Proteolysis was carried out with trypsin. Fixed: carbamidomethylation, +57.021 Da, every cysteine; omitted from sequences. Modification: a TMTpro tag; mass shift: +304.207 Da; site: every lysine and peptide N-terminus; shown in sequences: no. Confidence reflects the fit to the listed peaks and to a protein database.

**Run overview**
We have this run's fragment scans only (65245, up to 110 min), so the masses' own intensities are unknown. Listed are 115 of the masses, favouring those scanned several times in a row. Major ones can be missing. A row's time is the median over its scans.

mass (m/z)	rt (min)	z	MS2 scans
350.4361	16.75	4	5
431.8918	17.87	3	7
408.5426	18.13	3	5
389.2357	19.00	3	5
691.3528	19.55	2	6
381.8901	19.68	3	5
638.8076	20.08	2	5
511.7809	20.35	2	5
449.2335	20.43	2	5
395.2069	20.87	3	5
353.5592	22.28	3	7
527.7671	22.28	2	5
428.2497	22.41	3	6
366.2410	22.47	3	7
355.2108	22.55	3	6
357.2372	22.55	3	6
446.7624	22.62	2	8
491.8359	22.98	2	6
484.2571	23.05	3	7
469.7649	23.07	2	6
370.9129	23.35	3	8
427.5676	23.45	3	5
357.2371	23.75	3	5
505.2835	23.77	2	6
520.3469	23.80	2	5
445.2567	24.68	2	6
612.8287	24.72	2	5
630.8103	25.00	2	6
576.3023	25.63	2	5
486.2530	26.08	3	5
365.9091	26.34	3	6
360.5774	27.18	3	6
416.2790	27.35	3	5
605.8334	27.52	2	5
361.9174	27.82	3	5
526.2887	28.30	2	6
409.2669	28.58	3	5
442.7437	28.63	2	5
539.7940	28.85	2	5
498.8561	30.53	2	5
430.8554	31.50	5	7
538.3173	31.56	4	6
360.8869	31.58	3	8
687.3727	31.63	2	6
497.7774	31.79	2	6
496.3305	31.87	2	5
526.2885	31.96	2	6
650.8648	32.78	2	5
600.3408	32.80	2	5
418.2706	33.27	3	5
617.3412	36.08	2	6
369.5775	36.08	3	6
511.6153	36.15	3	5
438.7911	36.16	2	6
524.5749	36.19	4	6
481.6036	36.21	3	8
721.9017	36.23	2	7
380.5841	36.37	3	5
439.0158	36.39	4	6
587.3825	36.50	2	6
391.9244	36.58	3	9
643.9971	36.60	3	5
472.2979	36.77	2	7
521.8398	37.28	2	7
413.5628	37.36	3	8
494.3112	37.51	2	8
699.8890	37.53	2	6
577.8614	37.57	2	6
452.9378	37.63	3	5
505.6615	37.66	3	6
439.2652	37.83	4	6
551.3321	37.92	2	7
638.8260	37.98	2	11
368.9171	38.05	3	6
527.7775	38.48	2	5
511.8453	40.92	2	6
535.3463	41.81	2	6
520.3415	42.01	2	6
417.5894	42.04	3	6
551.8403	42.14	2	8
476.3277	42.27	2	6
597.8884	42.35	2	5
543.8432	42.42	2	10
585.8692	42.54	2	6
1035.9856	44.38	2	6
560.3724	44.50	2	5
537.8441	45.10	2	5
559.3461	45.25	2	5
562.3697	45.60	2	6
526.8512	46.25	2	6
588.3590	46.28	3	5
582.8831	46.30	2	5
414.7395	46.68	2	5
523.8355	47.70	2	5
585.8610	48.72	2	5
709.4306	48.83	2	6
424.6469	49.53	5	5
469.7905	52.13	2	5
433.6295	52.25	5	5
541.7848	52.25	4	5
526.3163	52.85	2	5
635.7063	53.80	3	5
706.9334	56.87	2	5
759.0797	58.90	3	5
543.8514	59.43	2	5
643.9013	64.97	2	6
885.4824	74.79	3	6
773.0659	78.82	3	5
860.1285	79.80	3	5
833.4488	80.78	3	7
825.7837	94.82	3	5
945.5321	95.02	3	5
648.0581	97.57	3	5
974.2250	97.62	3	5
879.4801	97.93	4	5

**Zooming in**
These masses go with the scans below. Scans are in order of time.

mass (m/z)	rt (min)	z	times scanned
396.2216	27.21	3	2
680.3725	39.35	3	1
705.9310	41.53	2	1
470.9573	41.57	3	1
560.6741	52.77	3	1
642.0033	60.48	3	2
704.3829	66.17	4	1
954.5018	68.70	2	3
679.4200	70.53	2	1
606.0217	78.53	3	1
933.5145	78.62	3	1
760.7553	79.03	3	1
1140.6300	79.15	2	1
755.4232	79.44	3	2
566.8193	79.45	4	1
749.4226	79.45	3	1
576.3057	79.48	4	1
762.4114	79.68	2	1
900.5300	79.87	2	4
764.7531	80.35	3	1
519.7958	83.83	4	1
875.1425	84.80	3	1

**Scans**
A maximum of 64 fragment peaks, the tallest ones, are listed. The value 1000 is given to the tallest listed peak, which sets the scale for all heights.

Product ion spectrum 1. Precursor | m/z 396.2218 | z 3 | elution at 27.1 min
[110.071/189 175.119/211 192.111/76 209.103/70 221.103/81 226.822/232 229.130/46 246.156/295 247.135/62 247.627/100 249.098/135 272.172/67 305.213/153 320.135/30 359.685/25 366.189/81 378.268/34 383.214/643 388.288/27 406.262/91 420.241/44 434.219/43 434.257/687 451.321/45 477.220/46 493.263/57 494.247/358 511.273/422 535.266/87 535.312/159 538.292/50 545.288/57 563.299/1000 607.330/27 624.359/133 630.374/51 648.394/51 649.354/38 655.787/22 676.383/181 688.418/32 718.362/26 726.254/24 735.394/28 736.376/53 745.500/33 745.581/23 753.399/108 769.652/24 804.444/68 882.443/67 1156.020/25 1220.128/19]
Peak labels:
- y1, 175.119
- y2, 246.156
- y3, 383.214
- y3^2, 192.111
- y4, 511.273
- y5, 624.359
- y6, 753.399
- b1, 434.257
- b2, 563.299
- b3, 676.383
- b4, 804.444
- y2-NH3, 229.130
- y3-NH3, 366.189
- y4-H2O, 493.263
- y4-NH3, 494.247
- y4-NH3^2, 247.627
- y5-NH3, 607.330
- y6-H2O, 735.394
- y6-NH3, 736.376
- b2-H2O, 545.288
- a1, 406.262
- a3, 648.394
- int. HA, 209.103
- H immonium, 110.071
- whole tag, 305.213
Rank 1: EELQHAR (0.99)

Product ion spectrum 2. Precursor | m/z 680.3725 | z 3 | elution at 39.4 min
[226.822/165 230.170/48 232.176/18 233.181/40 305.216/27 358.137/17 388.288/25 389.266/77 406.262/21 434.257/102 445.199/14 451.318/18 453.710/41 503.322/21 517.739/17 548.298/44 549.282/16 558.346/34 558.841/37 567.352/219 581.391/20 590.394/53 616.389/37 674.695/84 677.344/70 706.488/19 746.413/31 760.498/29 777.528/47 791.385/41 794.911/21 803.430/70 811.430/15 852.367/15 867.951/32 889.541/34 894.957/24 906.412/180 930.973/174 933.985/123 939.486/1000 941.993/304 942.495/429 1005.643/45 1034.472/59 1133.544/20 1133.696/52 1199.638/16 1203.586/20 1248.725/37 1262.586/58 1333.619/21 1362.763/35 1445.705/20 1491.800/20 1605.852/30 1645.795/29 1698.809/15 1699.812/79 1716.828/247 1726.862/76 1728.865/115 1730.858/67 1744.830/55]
Peak labels:
- y3, 706.488
- y4, 777.528
- y4^2, 389.266
- y6, 1005.643
- y6^2, 503.322
- y7, 1133.696
- y7^2, 567.352
- y8, 1248.725
- y9, 1362.763
- y10, 1491.800
- y10^2, 746.413
- y11, 1605.852
- y11^2, 803.430
- b1, 434.257
- b2, 548.298
- b3, 677.344
- b4, 791.385
- b5, 906.412
- b6, 1034.472
- b7, 1133.544
- b8, 1262.586
- b9, 1333.619
- y2-NH3, 590.394
- y4-NH3, 760.498
- y5-NH3, 889.541
- y7-H2O^2, 558.346
- y7-NH3^2, 558.841
- y11-NH3^2, 794.911
- a1, 406.262
- precursor-NH3^3, 674.695
- int. NEN, 358.137
- whole tag, 305.216
Rank 1: ENENDQVEAVKR (0.99)

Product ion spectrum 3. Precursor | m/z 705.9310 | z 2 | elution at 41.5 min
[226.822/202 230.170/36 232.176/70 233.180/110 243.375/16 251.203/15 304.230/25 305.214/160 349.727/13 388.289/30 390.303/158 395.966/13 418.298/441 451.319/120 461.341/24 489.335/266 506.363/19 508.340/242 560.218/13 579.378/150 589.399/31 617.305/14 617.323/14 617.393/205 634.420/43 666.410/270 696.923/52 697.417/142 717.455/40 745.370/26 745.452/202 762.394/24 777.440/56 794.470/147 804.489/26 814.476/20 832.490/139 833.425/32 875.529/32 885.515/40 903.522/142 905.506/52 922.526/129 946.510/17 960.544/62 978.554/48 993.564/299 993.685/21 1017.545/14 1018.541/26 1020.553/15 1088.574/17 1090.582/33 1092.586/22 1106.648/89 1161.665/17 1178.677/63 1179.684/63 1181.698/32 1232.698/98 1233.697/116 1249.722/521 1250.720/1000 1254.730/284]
Peak labels:
- y1, 451.319
- y2, 508.340
- y3, 579.378
- y4, 666.410
- y5, 794.470
- y6, 922.526
- y7, 993.564
- b1, 418.298
- b2, 489.335
- b3, 617.393
- b4, 745.452
- b5, 832.490
- b6, 903.522
- b7, 960.544
- y5-NH3, 777.440
- y6-NH3, 905.506
- b5-H2O, 814.476
- b6-H2O, 885.515
- a1, 390.303
- a2, 461.341
- a3, 589.399
- a4, 717.455
- a5, 804.489
- a6, 875.529
- precursor-H2O^2, 696.923
- precursor-NH3^2, 697.417
- whole tag, 305.214
Rank 1: LAQQSAGK (0.99)

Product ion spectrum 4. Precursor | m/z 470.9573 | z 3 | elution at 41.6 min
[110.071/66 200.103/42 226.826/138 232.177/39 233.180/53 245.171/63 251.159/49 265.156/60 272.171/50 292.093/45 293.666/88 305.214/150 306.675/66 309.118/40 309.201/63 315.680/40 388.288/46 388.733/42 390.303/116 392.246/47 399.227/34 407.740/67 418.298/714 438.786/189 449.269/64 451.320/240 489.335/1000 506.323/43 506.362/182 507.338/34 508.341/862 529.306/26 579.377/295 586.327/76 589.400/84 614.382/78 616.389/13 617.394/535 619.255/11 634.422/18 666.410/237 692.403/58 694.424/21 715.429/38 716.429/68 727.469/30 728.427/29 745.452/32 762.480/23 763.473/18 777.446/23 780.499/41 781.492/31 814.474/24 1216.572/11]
The same neutral mass as scan 3, in a different charge state and at about the same time. Recurring here: that scan's b1, b2, b3, b4, y1, y2, y3 and y4.
Peak labels:
- y1, 451.320
- y2, 508.341
- y3, 579.377
- y4, 666.410
- b1, 418.298
- b2, 489.335
- b3, 617.394
- b4, 745.452
- y5-NH3, 777.446
- y5-H2O^2, 388.733
- b4-NH3, 728.427
- b5-H2O, 814.474
- a1, 390.303
- a3, 589.400
- int. AQ, 200.103
- whole tag, 305.214
Rank 1: LAQQSAGK (0.99)

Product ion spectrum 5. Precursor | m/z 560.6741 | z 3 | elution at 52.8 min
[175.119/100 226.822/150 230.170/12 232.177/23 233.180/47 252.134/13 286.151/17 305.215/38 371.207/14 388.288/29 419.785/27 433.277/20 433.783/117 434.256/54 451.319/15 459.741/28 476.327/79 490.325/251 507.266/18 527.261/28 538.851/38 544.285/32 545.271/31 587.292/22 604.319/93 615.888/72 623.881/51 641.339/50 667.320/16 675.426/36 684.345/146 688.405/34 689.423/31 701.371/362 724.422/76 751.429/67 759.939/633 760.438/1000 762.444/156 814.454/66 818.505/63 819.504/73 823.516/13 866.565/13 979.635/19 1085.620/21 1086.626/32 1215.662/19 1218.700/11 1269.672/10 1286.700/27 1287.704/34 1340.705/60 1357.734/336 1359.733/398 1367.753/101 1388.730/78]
Peak labels:
- y1, 175.119
- y4, 507.266
- y5, 604.319
- y6, 701.371
- y7, 814.454
- y8^2, 623.881
- b1, 434.256
- b2, 866.565
- b2^2, 433.783
- b3, 979.635
- b3^2, 490.325
- b4^2, 538.851
- b6^2, 615.888
- b7^2, 689.423
- y2-NH3, 286.151
- y5-NH3, 587.292
- y6-NH3, 684.345
- int. PPG, 252.134
- int. PPGFQ, 527.261
- whole tag, 305.215
Rank 1: EKLPPGFQR (0.99)

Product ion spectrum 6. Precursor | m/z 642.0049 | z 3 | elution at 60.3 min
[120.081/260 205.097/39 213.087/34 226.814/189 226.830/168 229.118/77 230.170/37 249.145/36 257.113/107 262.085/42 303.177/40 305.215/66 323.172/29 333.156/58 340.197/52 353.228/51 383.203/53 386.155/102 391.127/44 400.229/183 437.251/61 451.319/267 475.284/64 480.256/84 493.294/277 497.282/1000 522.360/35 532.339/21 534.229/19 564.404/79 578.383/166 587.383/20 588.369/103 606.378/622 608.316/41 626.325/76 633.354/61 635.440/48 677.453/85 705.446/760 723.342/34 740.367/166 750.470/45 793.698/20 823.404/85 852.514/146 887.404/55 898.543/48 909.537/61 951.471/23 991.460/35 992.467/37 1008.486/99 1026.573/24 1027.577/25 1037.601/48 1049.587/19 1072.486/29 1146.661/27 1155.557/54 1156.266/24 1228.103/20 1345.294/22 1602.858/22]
Peak labels:
- y3, 303.177
- y4, 400.229
- y5, 497.282
- y5^2, 249.145
- y6, 626.325
- y7, 740.367
- y8, 887.404
- y10, 1072.486
- b2, 493.294
- b3, 606.378
- b4, 705.446
- b5, 852.514
- b6, 909.537
- b7, 1037.601
- y4-NH3, 383.203
- y5-NH3, 480.256
- y6-H2O, 608.316
- y7-NH3, 723.342
- y8-CH4SO, 823.404
- y10-CH4SO, 1008.486
- y11-CH4SO, 1155.557
- b2-H2O, 475.284
- b3-H2O, 588.369
- a3, 578.383
- a4, 677.453
- int. FG, 205.097
- int. M[+15.9949]N, 262.085
- int. PPGA, 323.172
- int. FGQ, 333.156
- int. M[+15.9949]NE, 391.127
- F immonium, 120.081
- whole tag, 305.215
Rank 1: TSLVFGQM[+15.9949]NEPPGAR (0.99)

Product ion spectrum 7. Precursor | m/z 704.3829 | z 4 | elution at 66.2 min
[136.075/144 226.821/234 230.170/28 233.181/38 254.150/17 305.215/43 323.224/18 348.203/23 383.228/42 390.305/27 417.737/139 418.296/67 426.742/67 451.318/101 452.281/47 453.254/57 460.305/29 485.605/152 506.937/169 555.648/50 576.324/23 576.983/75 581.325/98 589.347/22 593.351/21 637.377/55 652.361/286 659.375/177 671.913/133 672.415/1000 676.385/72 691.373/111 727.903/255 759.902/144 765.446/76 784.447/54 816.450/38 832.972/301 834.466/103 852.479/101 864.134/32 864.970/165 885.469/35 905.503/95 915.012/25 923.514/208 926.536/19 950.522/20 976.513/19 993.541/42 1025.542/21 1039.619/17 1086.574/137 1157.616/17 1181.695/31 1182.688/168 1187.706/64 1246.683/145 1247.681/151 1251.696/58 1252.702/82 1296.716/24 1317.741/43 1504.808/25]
Peak labels:
- y6^2, 460.305
- y8^2, 589.347
- y10^2, 691.373
- y11^2, 759.902
- y11^3, 506.937
- y12^2, 816.450
- y13^2, 864.970
- y13^3, 576.983
- y16^2, 1025.542
- b1, 452.281
- b2, 581.325
- b3, 652.361
- b4, 765.446
- b5, 852.479
- b6, 923.514
- b7, 1086.574
- b9, 1296.716
- y10-CH4SO, 1317.741
- y10-CH4SO^2, 659.375
- y11-CH4SO^2, 727.903
- y12-CH4SO^2, 784.447
- y13-CH4SO^2, 832.972
- y16-CH4SO^2, 993.541
- b5-H2O, 834.466
- b6-H2O, 905.503
- int. PIH, 348.203
- Y immonium, 136.075
- whole tag, 305.215
Rank 1: FEAISAYPIHGM[+15.9949]EEAAGIKR (0.99)

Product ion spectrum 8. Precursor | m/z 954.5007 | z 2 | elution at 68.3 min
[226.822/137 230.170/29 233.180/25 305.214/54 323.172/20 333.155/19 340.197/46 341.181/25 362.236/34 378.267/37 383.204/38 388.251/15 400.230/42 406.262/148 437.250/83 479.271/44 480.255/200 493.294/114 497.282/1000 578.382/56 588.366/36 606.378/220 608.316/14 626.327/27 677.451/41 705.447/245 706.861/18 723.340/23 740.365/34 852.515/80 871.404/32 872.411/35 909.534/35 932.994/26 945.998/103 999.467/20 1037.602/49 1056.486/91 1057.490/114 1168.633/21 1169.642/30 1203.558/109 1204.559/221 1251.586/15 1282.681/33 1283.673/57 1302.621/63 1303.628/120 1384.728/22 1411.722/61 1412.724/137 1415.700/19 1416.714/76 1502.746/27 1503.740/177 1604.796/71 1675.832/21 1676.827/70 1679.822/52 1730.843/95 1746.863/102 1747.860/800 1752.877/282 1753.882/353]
Compared with scan 6, this peptide measures about 16.01 Da lighter. Recurring here: scan 6's b4, b5, b6, b7, y4, y5, y6 and y7. Shifted by that mass: that scan's y8 to 871.404, y10 to 1056.486.
Peak labels:
- y4, 400.230
- y5, 497.282
- y6, 626.327
- y7, 740.365
- y8, 871.404
- y9, 999.467
- y10, 1056.486
- y11, 1203.558
- y12, 1302.621
- y13, 1415.700
- y14, 1502.746
- b1, 406.262
- b2, 493.294
- b3, 606.378
- b4, 705.447
- b5, 852.515
- b6, 909.534
- b7, 1037.602
- b8, 1168.633
- b9, 1282.681
- b10, 1411.722
- y4-NH3, 383.204
- y5-NH3, 480.255
- y6-H2O, 608.316
- y7-NH3, 723.340
- b3-H2O, 588.366
- a1, 378.267
- a3, 578.382
- a4, 677.451
- precursor-NH3^2, 945.998
- int. PPGA, 323.172
- int. FGQ, 333.155
- whole tag, 305.214
- y8 M+1, 872.411
- y10 M+1, 1057.490
- b8 M+1, 1169.642
Rank 1: TSLVFGQMNEPPGAR (0.99)

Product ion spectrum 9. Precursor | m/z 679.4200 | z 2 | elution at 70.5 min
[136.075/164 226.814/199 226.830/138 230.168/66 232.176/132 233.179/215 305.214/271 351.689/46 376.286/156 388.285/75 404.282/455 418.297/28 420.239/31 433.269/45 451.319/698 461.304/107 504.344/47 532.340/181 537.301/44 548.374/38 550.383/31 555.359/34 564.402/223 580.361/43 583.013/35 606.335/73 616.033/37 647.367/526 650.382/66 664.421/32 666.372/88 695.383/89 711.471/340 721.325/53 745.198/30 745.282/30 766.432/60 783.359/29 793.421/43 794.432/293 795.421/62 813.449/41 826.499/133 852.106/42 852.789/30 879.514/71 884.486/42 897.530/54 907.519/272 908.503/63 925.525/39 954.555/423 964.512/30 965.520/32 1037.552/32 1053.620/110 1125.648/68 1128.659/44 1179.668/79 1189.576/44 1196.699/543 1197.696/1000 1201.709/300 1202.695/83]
Peak labels:
- y1, 451.319
- y2, 564.402
- y3, 711.471
- y4, 826.499
- y5, 897.530
- y6, 954.555
- b1, 404.282
- b2, 461.304
- b3, 532.340
- b4, 647.367
- b5, 794.432
- b6, 907.519
- a1, 376.286
- a3, 504.344
- whole tag, 305.214
Rank 1: VGADFLK (0.99)

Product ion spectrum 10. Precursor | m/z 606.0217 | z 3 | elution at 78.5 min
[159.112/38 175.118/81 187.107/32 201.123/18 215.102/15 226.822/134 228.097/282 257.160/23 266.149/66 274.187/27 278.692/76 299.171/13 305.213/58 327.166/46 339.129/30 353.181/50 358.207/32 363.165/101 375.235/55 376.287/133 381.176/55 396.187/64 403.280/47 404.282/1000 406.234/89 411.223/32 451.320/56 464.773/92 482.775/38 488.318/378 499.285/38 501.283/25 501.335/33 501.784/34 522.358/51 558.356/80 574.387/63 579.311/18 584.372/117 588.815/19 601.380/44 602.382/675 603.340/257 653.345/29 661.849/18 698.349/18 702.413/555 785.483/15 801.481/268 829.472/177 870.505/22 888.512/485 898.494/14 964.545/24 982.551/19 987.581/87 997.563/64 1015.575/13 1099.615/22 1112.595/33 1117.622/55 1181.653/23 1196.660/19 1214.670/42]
Peak labels:
- y1, 175.118
- y2, 274.187
- y3, 375.235
- y4, 488.318
- y5, 603.340
- y6, 702.413
- y7, 801.481
- y8, 888.512
- y9, 987.581
- y11, 1214.670
- b1, 404.282
- b2, 501.335
- b3, 602.382
- b5, 829.472
- b7, 1015.575
- y2-NH3, 257.160
- y3-NH3, 358.207
- y8-H2O, 870.505
- y11-H2O, 1196.660
- b3-H2O, 584.372
- b7-H2O, 997.563
- a1, 376.287
- a3, 574.387
- int. VS-CO, 159.112
- int. VS, 187.107
- int. TV, 201.123
- int. TP[+15.9949], 215.102
- int. P[+15.9949]N, 228.097
- int. P[+15.9949]NV, 327.166
- whole tag, 305.213
Rank 1: VPTP[+15.9949]NVSVVDLTVR (0.65)

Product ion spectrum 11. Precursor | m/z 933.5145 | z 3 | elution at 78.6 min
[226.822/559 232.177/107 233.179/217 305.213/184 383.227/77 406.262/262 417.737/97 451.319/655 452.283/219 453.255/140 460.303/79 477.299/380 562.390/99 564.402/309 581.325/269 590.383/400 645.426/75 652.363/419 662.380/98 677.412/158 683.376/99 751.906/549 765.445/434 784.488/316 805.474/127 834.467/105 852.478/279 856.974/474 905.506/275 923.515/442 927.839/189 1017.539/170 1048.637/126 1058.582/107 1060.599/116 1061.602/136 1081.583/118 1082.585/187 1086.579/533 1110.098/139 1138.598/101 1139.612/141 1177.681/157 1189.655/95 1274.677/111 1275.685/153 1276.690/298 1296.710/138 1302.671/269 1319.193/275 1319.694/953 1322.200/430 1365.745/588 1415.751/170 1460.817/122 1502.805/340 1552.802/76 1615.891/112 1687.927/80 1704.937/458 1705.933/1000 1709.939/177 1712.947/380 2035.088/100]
Relative to scan 7, this peptide measures about 15.98 Da lighter. Shared peaks include that scan's b2, b3, b4, b5, b6, b7, b9 and y6^2. Moved by the same mass, divided by the ion's charge: scan 7's y10^2 to 683.376, y11^2 to 751.906, y13^2 to 856.974, y16^2 to 1017.539.
Peak labels:
- y6^2, 460.303
- y7, 1048.637
- y8, 1177.681
- y10, 1365.745
- y10^2, 683.376
- y11, 1502.805
- y11^2, 751.906
- y12, 1615.891
- y13, 1712.947
- y13^2, 856.974
- y16^2, 1017.539
- b1, 452.283
- b2, 581.325
- b3, 652.363
- b4, 765.445
- b5, 852.478
- b6, 923.515
- b7, 1086.579
- b9, 1296.710
- b5-H2O, 834.467
- b6-H2O, 905.506
- b10-H2O, 1415.751
- a7, 1058.582
- precursor-NH3^3, 927.839
- whole tag, 305.213
Rank 1: FEAISAYPIHGMEEAAGIKR (0.90)
Looks chimeric with: TAISQFEGYIK, 2+, precursor 933.04. Ions: y1 451.319, b2 477.299, y2 564.402, b3 590.383, b4 677.412, y4 784.488, b5 805.474, y6 1060.599, b7 1081.583, b8 1138.598, y8 1275.685

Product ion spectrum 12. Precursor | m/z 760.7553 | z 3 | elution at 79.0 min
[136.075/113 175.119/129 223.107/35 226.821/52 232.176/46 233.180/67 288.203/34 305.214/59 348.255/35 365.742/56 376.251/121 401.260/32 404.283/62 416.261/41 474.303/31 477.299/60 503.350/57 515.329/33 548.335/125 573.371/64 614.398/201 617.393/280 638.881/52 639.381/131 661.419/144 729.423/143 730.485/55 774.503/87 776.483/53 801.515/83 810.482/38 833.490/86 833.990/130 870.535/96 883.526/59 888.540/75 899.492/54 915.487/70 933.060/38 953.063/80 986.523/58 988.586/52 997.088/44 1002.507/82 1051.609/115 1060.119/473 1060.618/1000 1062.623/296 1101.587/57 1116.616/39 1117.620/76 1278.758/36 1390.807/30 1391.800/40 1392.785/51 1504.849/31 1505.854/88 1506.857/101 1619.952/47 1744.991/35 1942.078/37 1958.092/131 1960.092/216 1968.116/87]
Peak labels:
- y1, 175.119
- y2, 288.203
- y4, 474.303
- y5, 573.371
- y8, 915.487
- y10, 1101.587
- b1, 404.283
- b2, 503.350
- b3, 617.393
- b5, 801.515
- b6, 888.540
- b7, 1051.609
- b6-H2O, 870.535
- Y immonium, 136.075
- whole tag, 305.214
Rank 1: VVNIASYQVSP[+15.9949]NDVVSIR (0.65)

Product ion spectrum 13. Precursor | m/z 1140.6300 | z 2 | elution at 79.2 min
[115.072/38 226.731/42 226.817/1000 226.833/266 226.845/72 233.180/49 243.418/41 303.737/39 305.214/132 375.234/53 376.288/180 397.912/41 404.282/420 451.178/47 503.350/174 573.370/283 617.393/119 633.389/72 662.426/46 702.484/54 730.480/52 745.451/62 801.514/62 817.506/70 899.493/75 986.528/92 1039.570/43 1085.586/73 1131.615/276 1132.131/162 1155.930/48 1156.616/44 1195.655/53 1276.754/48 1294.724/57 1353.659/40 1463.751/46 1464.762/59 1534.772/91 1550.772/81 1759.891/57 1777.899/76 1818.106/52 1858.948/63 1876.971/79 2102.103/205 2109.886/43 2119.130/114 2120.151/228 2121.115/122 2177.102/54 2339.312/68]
Peak labels: no assignments
Rank 1: none found

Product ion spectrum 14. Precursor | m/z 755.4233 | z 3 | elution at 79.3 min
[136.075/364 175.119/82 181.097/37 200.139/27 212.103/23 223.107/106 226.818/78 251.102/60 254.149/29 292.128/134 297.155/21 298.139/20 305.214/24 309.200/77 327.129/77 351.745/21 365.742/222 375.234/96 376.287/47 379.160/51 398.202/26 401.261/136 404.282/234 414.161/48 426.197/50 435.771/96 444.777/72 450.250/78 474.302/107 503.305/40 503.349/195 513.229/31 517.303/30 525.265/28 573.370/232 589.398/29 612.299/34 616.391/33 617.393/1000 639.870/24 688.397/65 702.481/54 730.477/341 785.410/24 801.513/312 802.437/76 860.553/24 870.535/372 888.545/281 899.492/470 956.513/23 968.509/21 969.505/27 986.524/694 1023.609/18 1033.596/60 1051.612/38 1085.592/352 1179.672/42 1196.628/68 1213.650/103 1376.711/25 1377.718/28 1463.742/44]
Peak labels:
- y1, 175.119
- y3, 375.234
- y4, 474.302
- y5, 573.370
- y6, 688.397
- y7, 802.437
- y8, 899.492
- y8^2, 450.250
- y9, 986.524
- y10, 1085.592
- y11, 1213.650
- y12, 1376.711
- y13, 1463.742
- b1, 404.282
- b2, 503.349
- b3, 617.393
- b4, 730.477
- b5, 801.513
- b6, 888.545
- b7, 1051.612
- b8, 1179.672
- y7-NH3, 785.410
- y9-H2O, 968.509
- y9-NH3, 969.505
- y11-NH3, 1196.628
- b6-H2O, 870.535
- b7-H2O, 1033.596
- a1, 376.287
- a3, 589.398
- a4, 702.481
- a6, 860.553
- a7, 1023.609
- int. PN, 212.103
- int. SY-CO, 223.107
- int. SY, 251.102
- int. YQ, 292.128
- int. PND, 327.129
- int. SYQ, 379.160
- int. VSPN, 398.202
- int. SPND, 414.161
- int. PNDV, 426.197
- int. PNDVV, 525.265
- int. PNDVVS, 612.299
- Y immonium, 136.075
- whole tag, 305.214
- y12 M+1, 1377.718
Rank 1: VVNIASYQVSPNDVVSIR (0.99)

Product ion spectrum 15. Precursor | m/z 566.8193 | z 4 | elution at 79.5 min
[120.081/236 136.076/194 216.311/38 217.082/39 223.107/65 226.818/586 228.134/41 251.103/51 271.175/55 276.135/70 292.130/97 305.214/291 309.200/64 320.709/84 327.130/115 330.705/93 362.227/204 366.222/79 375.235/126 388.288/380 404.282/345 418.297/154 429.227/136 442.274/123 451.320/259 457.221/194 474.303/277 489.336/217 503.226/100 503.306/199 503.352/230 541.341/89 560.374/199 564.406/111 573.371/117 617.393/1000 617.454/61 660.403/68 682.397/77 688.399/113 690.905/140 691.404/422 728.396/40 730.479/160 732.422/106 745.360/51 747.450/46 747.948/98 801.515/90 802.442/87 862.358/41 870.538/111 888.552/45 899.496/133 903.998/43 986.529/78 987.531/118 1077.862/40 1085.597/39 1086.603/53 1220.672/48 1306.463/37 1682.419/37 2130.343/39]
Same neutral mass as scan 14, in a different charge state and at about the same time. The peaks in common include scan 14's y3, y4, y5, y6, y7, y8, y9 and y10.
Peak labels:
- y3, 375.235
- y4, 474.303
- y5, 573.371
- y6, 688.399
- y7, 802.442
- y8, 899.496
- y9, 986.529
- y10, 1085.597
- b1, 404.282
- b2, 503.352
- b3, 617.393
- b4, 730.479
- b5, 801.515
- b6, 888.552
- y2-NH3, 271.175
- b6-H2O, 870.538
- int. PND, 327.130
- Y immonium, 136.076
- whole tag, 305.214
Rank 1: VVNIASYQVSPNDVVSIR (0.99)

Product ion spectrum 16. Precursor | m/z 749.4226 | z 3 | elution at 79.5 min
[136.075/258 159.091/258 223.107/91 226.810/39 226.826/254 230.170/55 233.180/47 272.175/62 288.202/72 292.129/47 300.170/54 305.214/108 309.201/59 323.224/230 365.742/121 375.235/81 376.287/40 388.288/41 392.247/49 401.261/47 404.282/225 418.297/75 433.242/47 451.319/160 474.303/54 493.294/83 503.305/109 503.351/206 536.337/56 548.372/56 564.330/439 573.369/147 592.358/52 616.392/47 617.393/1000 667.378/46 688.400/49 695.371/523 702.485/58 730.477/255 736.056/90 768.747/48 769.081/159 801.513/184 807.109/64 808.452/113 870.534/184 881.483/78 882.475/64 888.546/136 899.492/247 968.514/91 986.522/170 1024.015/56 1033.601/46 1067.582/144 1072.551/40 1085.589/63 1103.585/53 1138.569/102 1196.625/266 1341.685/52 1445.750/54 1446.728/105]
Peak labels:
- y2, 288.202
- y3, 375.235
- y4, 474.303
- y5, 573.369
- y6, 688.400
- y8, 899.492
- y9, 986.522
- y10, 1085.589
- b1, 404.282
- b2, 503.351
- b3, 617.393
- b4, 730.477
- b5, 801.513
- b6, 870.534
- b7, 1033.601
- y8-H2O, 881.483
- y8-NH3, 882.475
- y9-H2O, 968.514
- y10-H2O, 1067.582
- y11-NH3, 1196.625
- a1, 376.287
- a4, 702.485
- int. YQ, 292.129
- Y immonium, 136.075
- whole tag, 305.214
Rank 1: VVNIAS[-18.0106]YQVSPNDVVSIR (0.30); VVNIASYQVS[-18.0106]PNDVVSIR (0.20)
Positional isomers that this scan does not fully resolve.

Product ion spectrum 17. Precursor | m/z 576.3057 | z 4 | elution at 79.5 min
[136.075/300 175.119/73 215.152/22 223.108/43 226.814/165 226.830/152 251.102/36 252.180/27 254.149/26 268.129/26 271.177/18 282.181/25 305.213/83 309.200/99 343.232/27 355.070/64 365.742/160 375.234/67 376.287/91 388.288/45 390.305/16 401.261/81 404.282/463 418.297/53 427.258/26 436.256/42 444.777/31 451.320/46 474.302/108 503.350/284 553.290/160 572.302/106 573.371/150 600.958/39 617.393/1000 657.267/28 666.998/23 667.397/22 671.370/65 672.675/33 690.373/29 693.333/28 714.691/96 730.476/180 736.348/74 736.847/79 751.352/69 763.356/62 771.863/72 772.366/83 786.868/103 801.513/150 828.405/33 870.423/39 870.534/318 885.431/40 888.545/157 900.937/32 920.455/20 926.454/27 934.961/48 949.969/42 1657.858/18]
Relative to scan 15, the neutral mass is about 37.95 Da heavier. The peaks in common include scan 15's b2, b3, b4, b5, b6, y3, y4 and y5.
Peak labels:
- y1, 175.119
- y3, 375.234
- y4, 474.302
- y5, 573.371
- y13^2, 751.352
- y14^2, 786.868
- y17^2, 949.969
- b1, 404.282
- b2, 503.350
- b3, 617.393
- b4, 730.476
- b5, 801.513
- b6, 888.545
- y2-NH3, 271.177
- b6-H2O, 870.534
- a1, 376.287
- int. SY-CO, 223.108
- int. SY, 251.102
- Y immonium, 136.075
- whole tag, 305.213
Rank 1: VVNIASYQVSPNDVVSIR with a calcium ion in place of two protons (+37.947 Da) (unlocalised) (0.90)

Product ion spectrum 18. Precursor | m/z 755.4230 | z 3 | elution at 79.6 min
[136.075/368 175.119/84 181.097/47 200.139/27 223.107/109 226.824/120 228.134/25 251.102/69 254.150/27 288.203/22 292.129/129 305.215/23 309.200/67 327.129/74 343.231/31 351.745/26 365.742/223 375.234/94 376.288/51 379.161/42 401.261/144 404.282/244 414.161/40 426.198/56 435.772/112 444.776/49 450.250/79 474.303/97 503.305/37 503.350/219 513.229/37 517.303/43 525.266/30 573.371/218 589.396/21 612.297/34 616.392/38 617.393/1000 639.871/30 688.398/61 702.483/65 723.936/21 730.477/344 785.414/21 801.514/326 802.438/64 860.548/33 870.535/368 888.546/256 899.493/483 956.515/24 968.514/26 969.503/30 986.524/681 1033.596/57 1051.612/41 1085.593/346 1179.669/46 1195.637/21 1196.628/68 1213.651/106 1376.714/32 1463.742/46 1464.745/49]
Same precursor as scan 14 and at about the same time. Recurring here: that scan's y7, y8, y8^2, y9, y10, y11, y12 and y13.
Peak labels:
- y1, 175.119
- y2, 288.203
- y3, 375.234
- y4, 474.303
- y5, 573.371
- y6, 688.398
- y7, 802.438
- y8, 899.493
- y8^2, 450.250
- y9, 986.524
- y10, 1085.593
- y11, 1213.651
- y12, 1376.714
- y13, 1463.742
- b1, 404.282
- b2, 503.350
- b3, 617.393
- b4, 730.477
- b5, 801.514
- b6, 888.546
- b7, 1051.612
- b8, 1179.669
- y7-NH3, 785.414
- y9-H2O, 968.514
- y9-NH3, 969.503
- y11-H2O, 1195.637
- y11-NH3, 1196.628
- b6-H2O, 870.535
- b7-H2O, 1033.596
- a1, 376.288
- a3, 589.396
- a4, 702.483
- a6, 860.548
- int. NI-CO, 200.139
- int. SY-CO, 223.107
- int. NI, 228.134
- int. SY, 251.102
- int. YQ, 292.129
- int. PND, 327.129
- int. SYQ, 379.161
- int. SPND, 414.161
- int. PNDV, 426.198
- int. PNDVV, 525.266
- int. PNDVVS, 612.297
- Y immonium, 136.075
- whole tag, 305.215
- y13 M+1, 1464.745
Rank 1: VVNIASYQVSPNDVVSIR (0.99)

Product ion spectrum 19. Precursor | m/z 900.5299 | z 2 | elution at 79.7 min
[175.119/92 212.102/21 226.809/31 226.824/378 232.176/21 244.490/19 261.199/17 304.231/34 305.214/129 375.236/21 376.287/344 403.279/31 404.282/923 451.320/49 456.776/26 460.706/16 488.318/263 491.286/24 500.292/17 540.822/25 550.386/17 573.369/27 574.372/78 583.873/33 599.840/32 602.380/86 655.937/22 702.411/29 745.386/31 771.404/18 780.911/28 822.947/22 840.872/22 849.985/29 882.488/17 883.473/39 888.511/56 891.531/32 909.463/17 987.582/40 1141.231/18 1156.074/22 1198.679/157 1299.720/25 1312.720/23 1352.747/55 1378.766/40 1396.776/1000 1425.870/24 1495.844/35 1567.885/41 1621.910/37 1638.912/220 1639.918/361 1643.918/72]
Peak labels:
- y1, 175.119
- y3, 375.236
- y4, 488.318
- y6, 702.411
- y8, 888.511
- y9, 987.582
- y11, 1198.679
- y11^2, 599.840
- y12, 1299.720
- y13, 1396.776
- b1, 404.282
- b3, 602.380
- y13-H2O, 1378.766
- a1, 376.287
- precursor-H2O^2, 891.531
- int. PN, 212.102
- whole tag, 305.214
Rank 1: VPTPNVSVVDLTVR (0.99)

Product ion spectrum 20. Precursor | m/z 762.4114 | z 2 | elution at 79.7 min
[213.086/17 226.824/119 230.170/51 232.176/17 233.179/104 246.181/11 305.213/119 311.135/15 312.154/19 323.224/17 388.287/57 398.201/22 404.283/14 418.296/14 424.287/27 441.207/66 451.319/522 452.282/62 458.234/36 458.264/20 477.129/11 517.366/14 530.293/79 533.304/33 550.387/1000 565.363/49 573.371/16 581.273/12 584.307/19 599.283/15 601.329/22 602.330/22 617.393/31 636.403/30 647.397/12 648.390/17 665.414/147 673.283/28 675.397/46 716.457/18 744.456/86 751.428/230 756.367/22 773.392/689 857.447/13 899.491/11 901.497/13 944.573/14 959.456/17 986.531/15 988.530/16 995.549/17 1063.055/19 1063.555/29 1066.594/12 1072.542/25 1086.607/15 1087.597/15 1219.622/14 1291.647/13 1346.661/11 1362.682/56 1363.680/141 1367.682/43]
Peak labels:
- y4, 458.234
- y7, 773.392
- y9, 959.456
- y10, 1072.542
- b1, 452.282
- b2, 565.363
- b3, 636.403
- b4, 751.428
- b6, 995.549
- b7, 1066.594
- y4-NH3, 441.207
- y7-NH3, 756.367
- a1, 424.287
- int. PFAPGE, 599.283
- whole tag, 305.213
Rank 1: FIADPFAPGER (0.99)

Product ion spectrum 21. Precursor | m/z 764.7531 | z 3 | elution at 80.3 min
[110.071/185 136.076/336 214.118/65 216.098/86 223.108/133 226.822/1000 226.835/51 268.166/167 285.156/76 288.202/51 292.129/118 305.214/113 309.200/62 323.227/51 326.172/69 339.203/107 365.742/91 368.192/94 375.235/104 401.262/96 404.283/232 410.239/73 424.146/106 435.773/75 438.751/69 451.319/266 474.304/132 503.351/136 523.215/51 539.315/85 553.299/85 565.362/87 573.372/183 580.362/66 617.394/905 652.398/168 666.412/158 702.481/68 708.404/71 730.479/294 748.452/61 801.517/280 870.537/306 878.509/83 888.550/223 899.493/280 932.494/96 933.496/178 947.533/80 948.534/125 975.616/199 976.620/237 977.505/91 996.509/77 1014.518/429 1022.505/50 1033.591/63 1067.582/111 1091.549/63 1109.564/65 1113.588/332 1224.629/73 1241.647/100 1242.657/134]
Relative to scan 15, the neutral mass is about 27.99 Da heavier. Recurring here: scan 15's b3, b4, b5, b6, y3, y4, y5 and y8. Shifted by that mass: scan 15's y9 to 1014.518, y10 to 1113.588.
Peak labels:
- y2, 288.202
- y3, 375.235
- y4, 474.304
- y5, 573.372
- y8, 899.493
- y9, 1014.518
- y10, 1113.588
- y11, 1241.647
- b1, 404.283
- b2, 503.351
- b3, 617.394
- b4, 730.479
- b5, 801.517
- b6, 888.550
- y9-H2O, 996.509
- y11-NH3, 1224.629
- b6-H2O, 870.537
- b7-H2O, 1033.591
- a4, 702.481
- int. VN, 214.118
- int. YQ, 292.129
- Y immonium, 136.076
- whole tag, 305.214
- y11 M+1, 1242.657
Rank 1: VVNIASYQVS[+27.9949]PNDVVSIR (0.90)

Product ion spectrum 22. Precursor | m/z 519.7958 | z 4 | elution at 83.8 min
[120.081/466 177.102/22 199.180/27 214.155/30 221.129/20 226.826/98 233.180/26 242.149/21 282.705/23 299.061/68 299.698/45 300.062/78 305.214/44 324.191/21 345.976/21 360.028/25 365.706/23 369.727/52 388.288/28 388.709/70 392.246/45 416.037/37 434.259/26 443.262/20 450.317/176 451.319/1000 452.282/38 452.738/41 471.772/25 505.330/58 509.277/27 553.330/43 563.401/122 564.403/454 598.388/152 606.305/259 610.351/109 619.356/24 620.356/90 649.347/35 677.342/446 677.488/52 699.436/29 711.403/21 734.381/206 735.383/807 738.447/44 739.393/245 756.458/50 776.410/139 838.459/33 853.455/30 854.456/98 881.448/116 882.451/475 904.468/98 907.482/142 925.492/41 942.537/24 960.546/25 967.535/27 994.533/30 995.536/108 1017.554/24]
Peak labels:
- y1, 451.319
- y2, 598.388
- y2^2, 299.698
- y3, 699.436
- y4, 756.458
- y6, 960.546
- b1, 434.259
- b3, 606.305
- b4, 677.342
- b5, 776.410
- b6, 904.468
- b7, 1017.554
- y4-H2O, 738.447
- y4-H2O^2, 369.727
- y5-H2O^2, 443.262
- y6-H2O, 942.537
- y6-H2O^2, 471.772
- a4, 649.347
- int. QL-CO, 214.155
- int. QL, 242.149
- F immonium, 120.081
- whole tag, 305.214
Rank 1: EGDAVQLVGFGTFK (0.99)
Looks chimeric with: SLDDFLIK, 3+, precursor 520.32. Ions: b2 505.330, y2 564.403, b3 620.356, y3 677.488, b4 735.383, b5 882.451, b6 995.536

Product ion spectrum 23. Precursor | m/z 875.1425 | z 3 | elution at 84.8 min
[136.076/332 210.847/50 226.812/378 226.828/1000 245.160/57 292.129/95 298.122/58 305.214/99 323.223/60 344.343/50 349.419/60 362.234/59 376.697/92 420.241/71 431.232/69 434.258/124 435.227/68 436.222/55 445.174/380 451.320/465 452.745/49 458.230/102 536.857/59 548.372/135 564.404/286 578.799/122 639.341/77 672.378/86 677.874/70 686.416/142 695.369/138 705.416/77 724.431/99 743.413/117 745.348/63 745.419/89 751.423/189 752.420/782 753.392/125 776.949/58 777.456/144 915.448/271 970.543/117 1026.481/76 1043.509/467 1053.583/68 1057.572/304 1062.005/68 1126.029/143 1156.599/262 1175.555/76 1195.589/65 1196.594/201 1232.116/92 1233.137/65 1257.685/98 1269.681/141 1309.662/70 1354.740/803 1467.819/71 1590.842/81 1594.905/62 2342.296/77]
Peak labels:
- y3, 431.232
- y5, 672.378
- y6, 743.413
- y9, 970.543
- y10, 1057.572
- y12, 1257.685
- y13, 1354.740
- y13^2, 677.874
- y14, 1467.819
- b1, 434.258
- b3, 695.369
- b5, 915.448
- b6, 1043.509
- b7, 1156.599
- b8, 1269.681
- y7-NH3^2, 420.241
- b6-NH3, 1026.481
- Y immonium, 136.076
- whole tag, 305.214
Rank 1: EFNGYQIIPTVSGGLAQIQQR (0.99)

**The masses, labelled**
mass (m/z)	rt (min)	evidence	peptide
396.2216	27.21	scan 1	EELQHAR
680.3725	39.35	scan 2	ENENDQVEAVKR
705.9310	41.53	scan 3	LAQQSAGK
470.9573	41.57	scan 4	LAQQSAGK
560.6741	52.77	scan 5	EKLPPGFQR
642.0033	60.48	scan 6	TSLVFGQM[+15.9949]NEPPGAR
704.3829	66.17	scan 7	FEAISAYPIHGM[+15.9949]EEAAGIKR
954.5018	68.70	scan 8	TSLVFGQMNEPPGAR
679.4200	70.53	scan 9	VGADFLK
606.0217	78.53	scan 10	VPTP[+15.9949]NVSVVDLTVR (uncertain)
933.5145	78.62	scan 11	FEAISAYPIHGMEEAAGIKR
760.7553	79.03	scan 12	VVNIASYQVSP[+15.9949]NDVVSIR (uncertain)
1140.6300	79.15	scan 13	unknown
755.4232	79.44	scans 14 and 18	VVNIASYQVSPNDVVSIR
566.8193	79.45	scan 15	VVNIASYQVSPNDVVSIR
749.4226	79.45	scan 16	VVNIAS[-18.0106]YQVSPNDVVSIR (only a guess)
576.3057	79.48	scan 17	VVNIASYQVSPNDVVSIR with a calcium ion in place of two protons (+37.947 Da) (unlocalised)
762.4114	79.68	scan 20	FIADPFAPGER
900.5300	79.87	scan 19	VPTPNVSVVDLTVR
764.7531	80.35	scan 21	VVNIASYQVS[+27.9949]PNDVVSIR
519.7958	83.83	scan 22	EGDAVQLVGFGTFK
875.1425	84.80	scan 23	EFNGYQIIPTVSGGLAQIQQR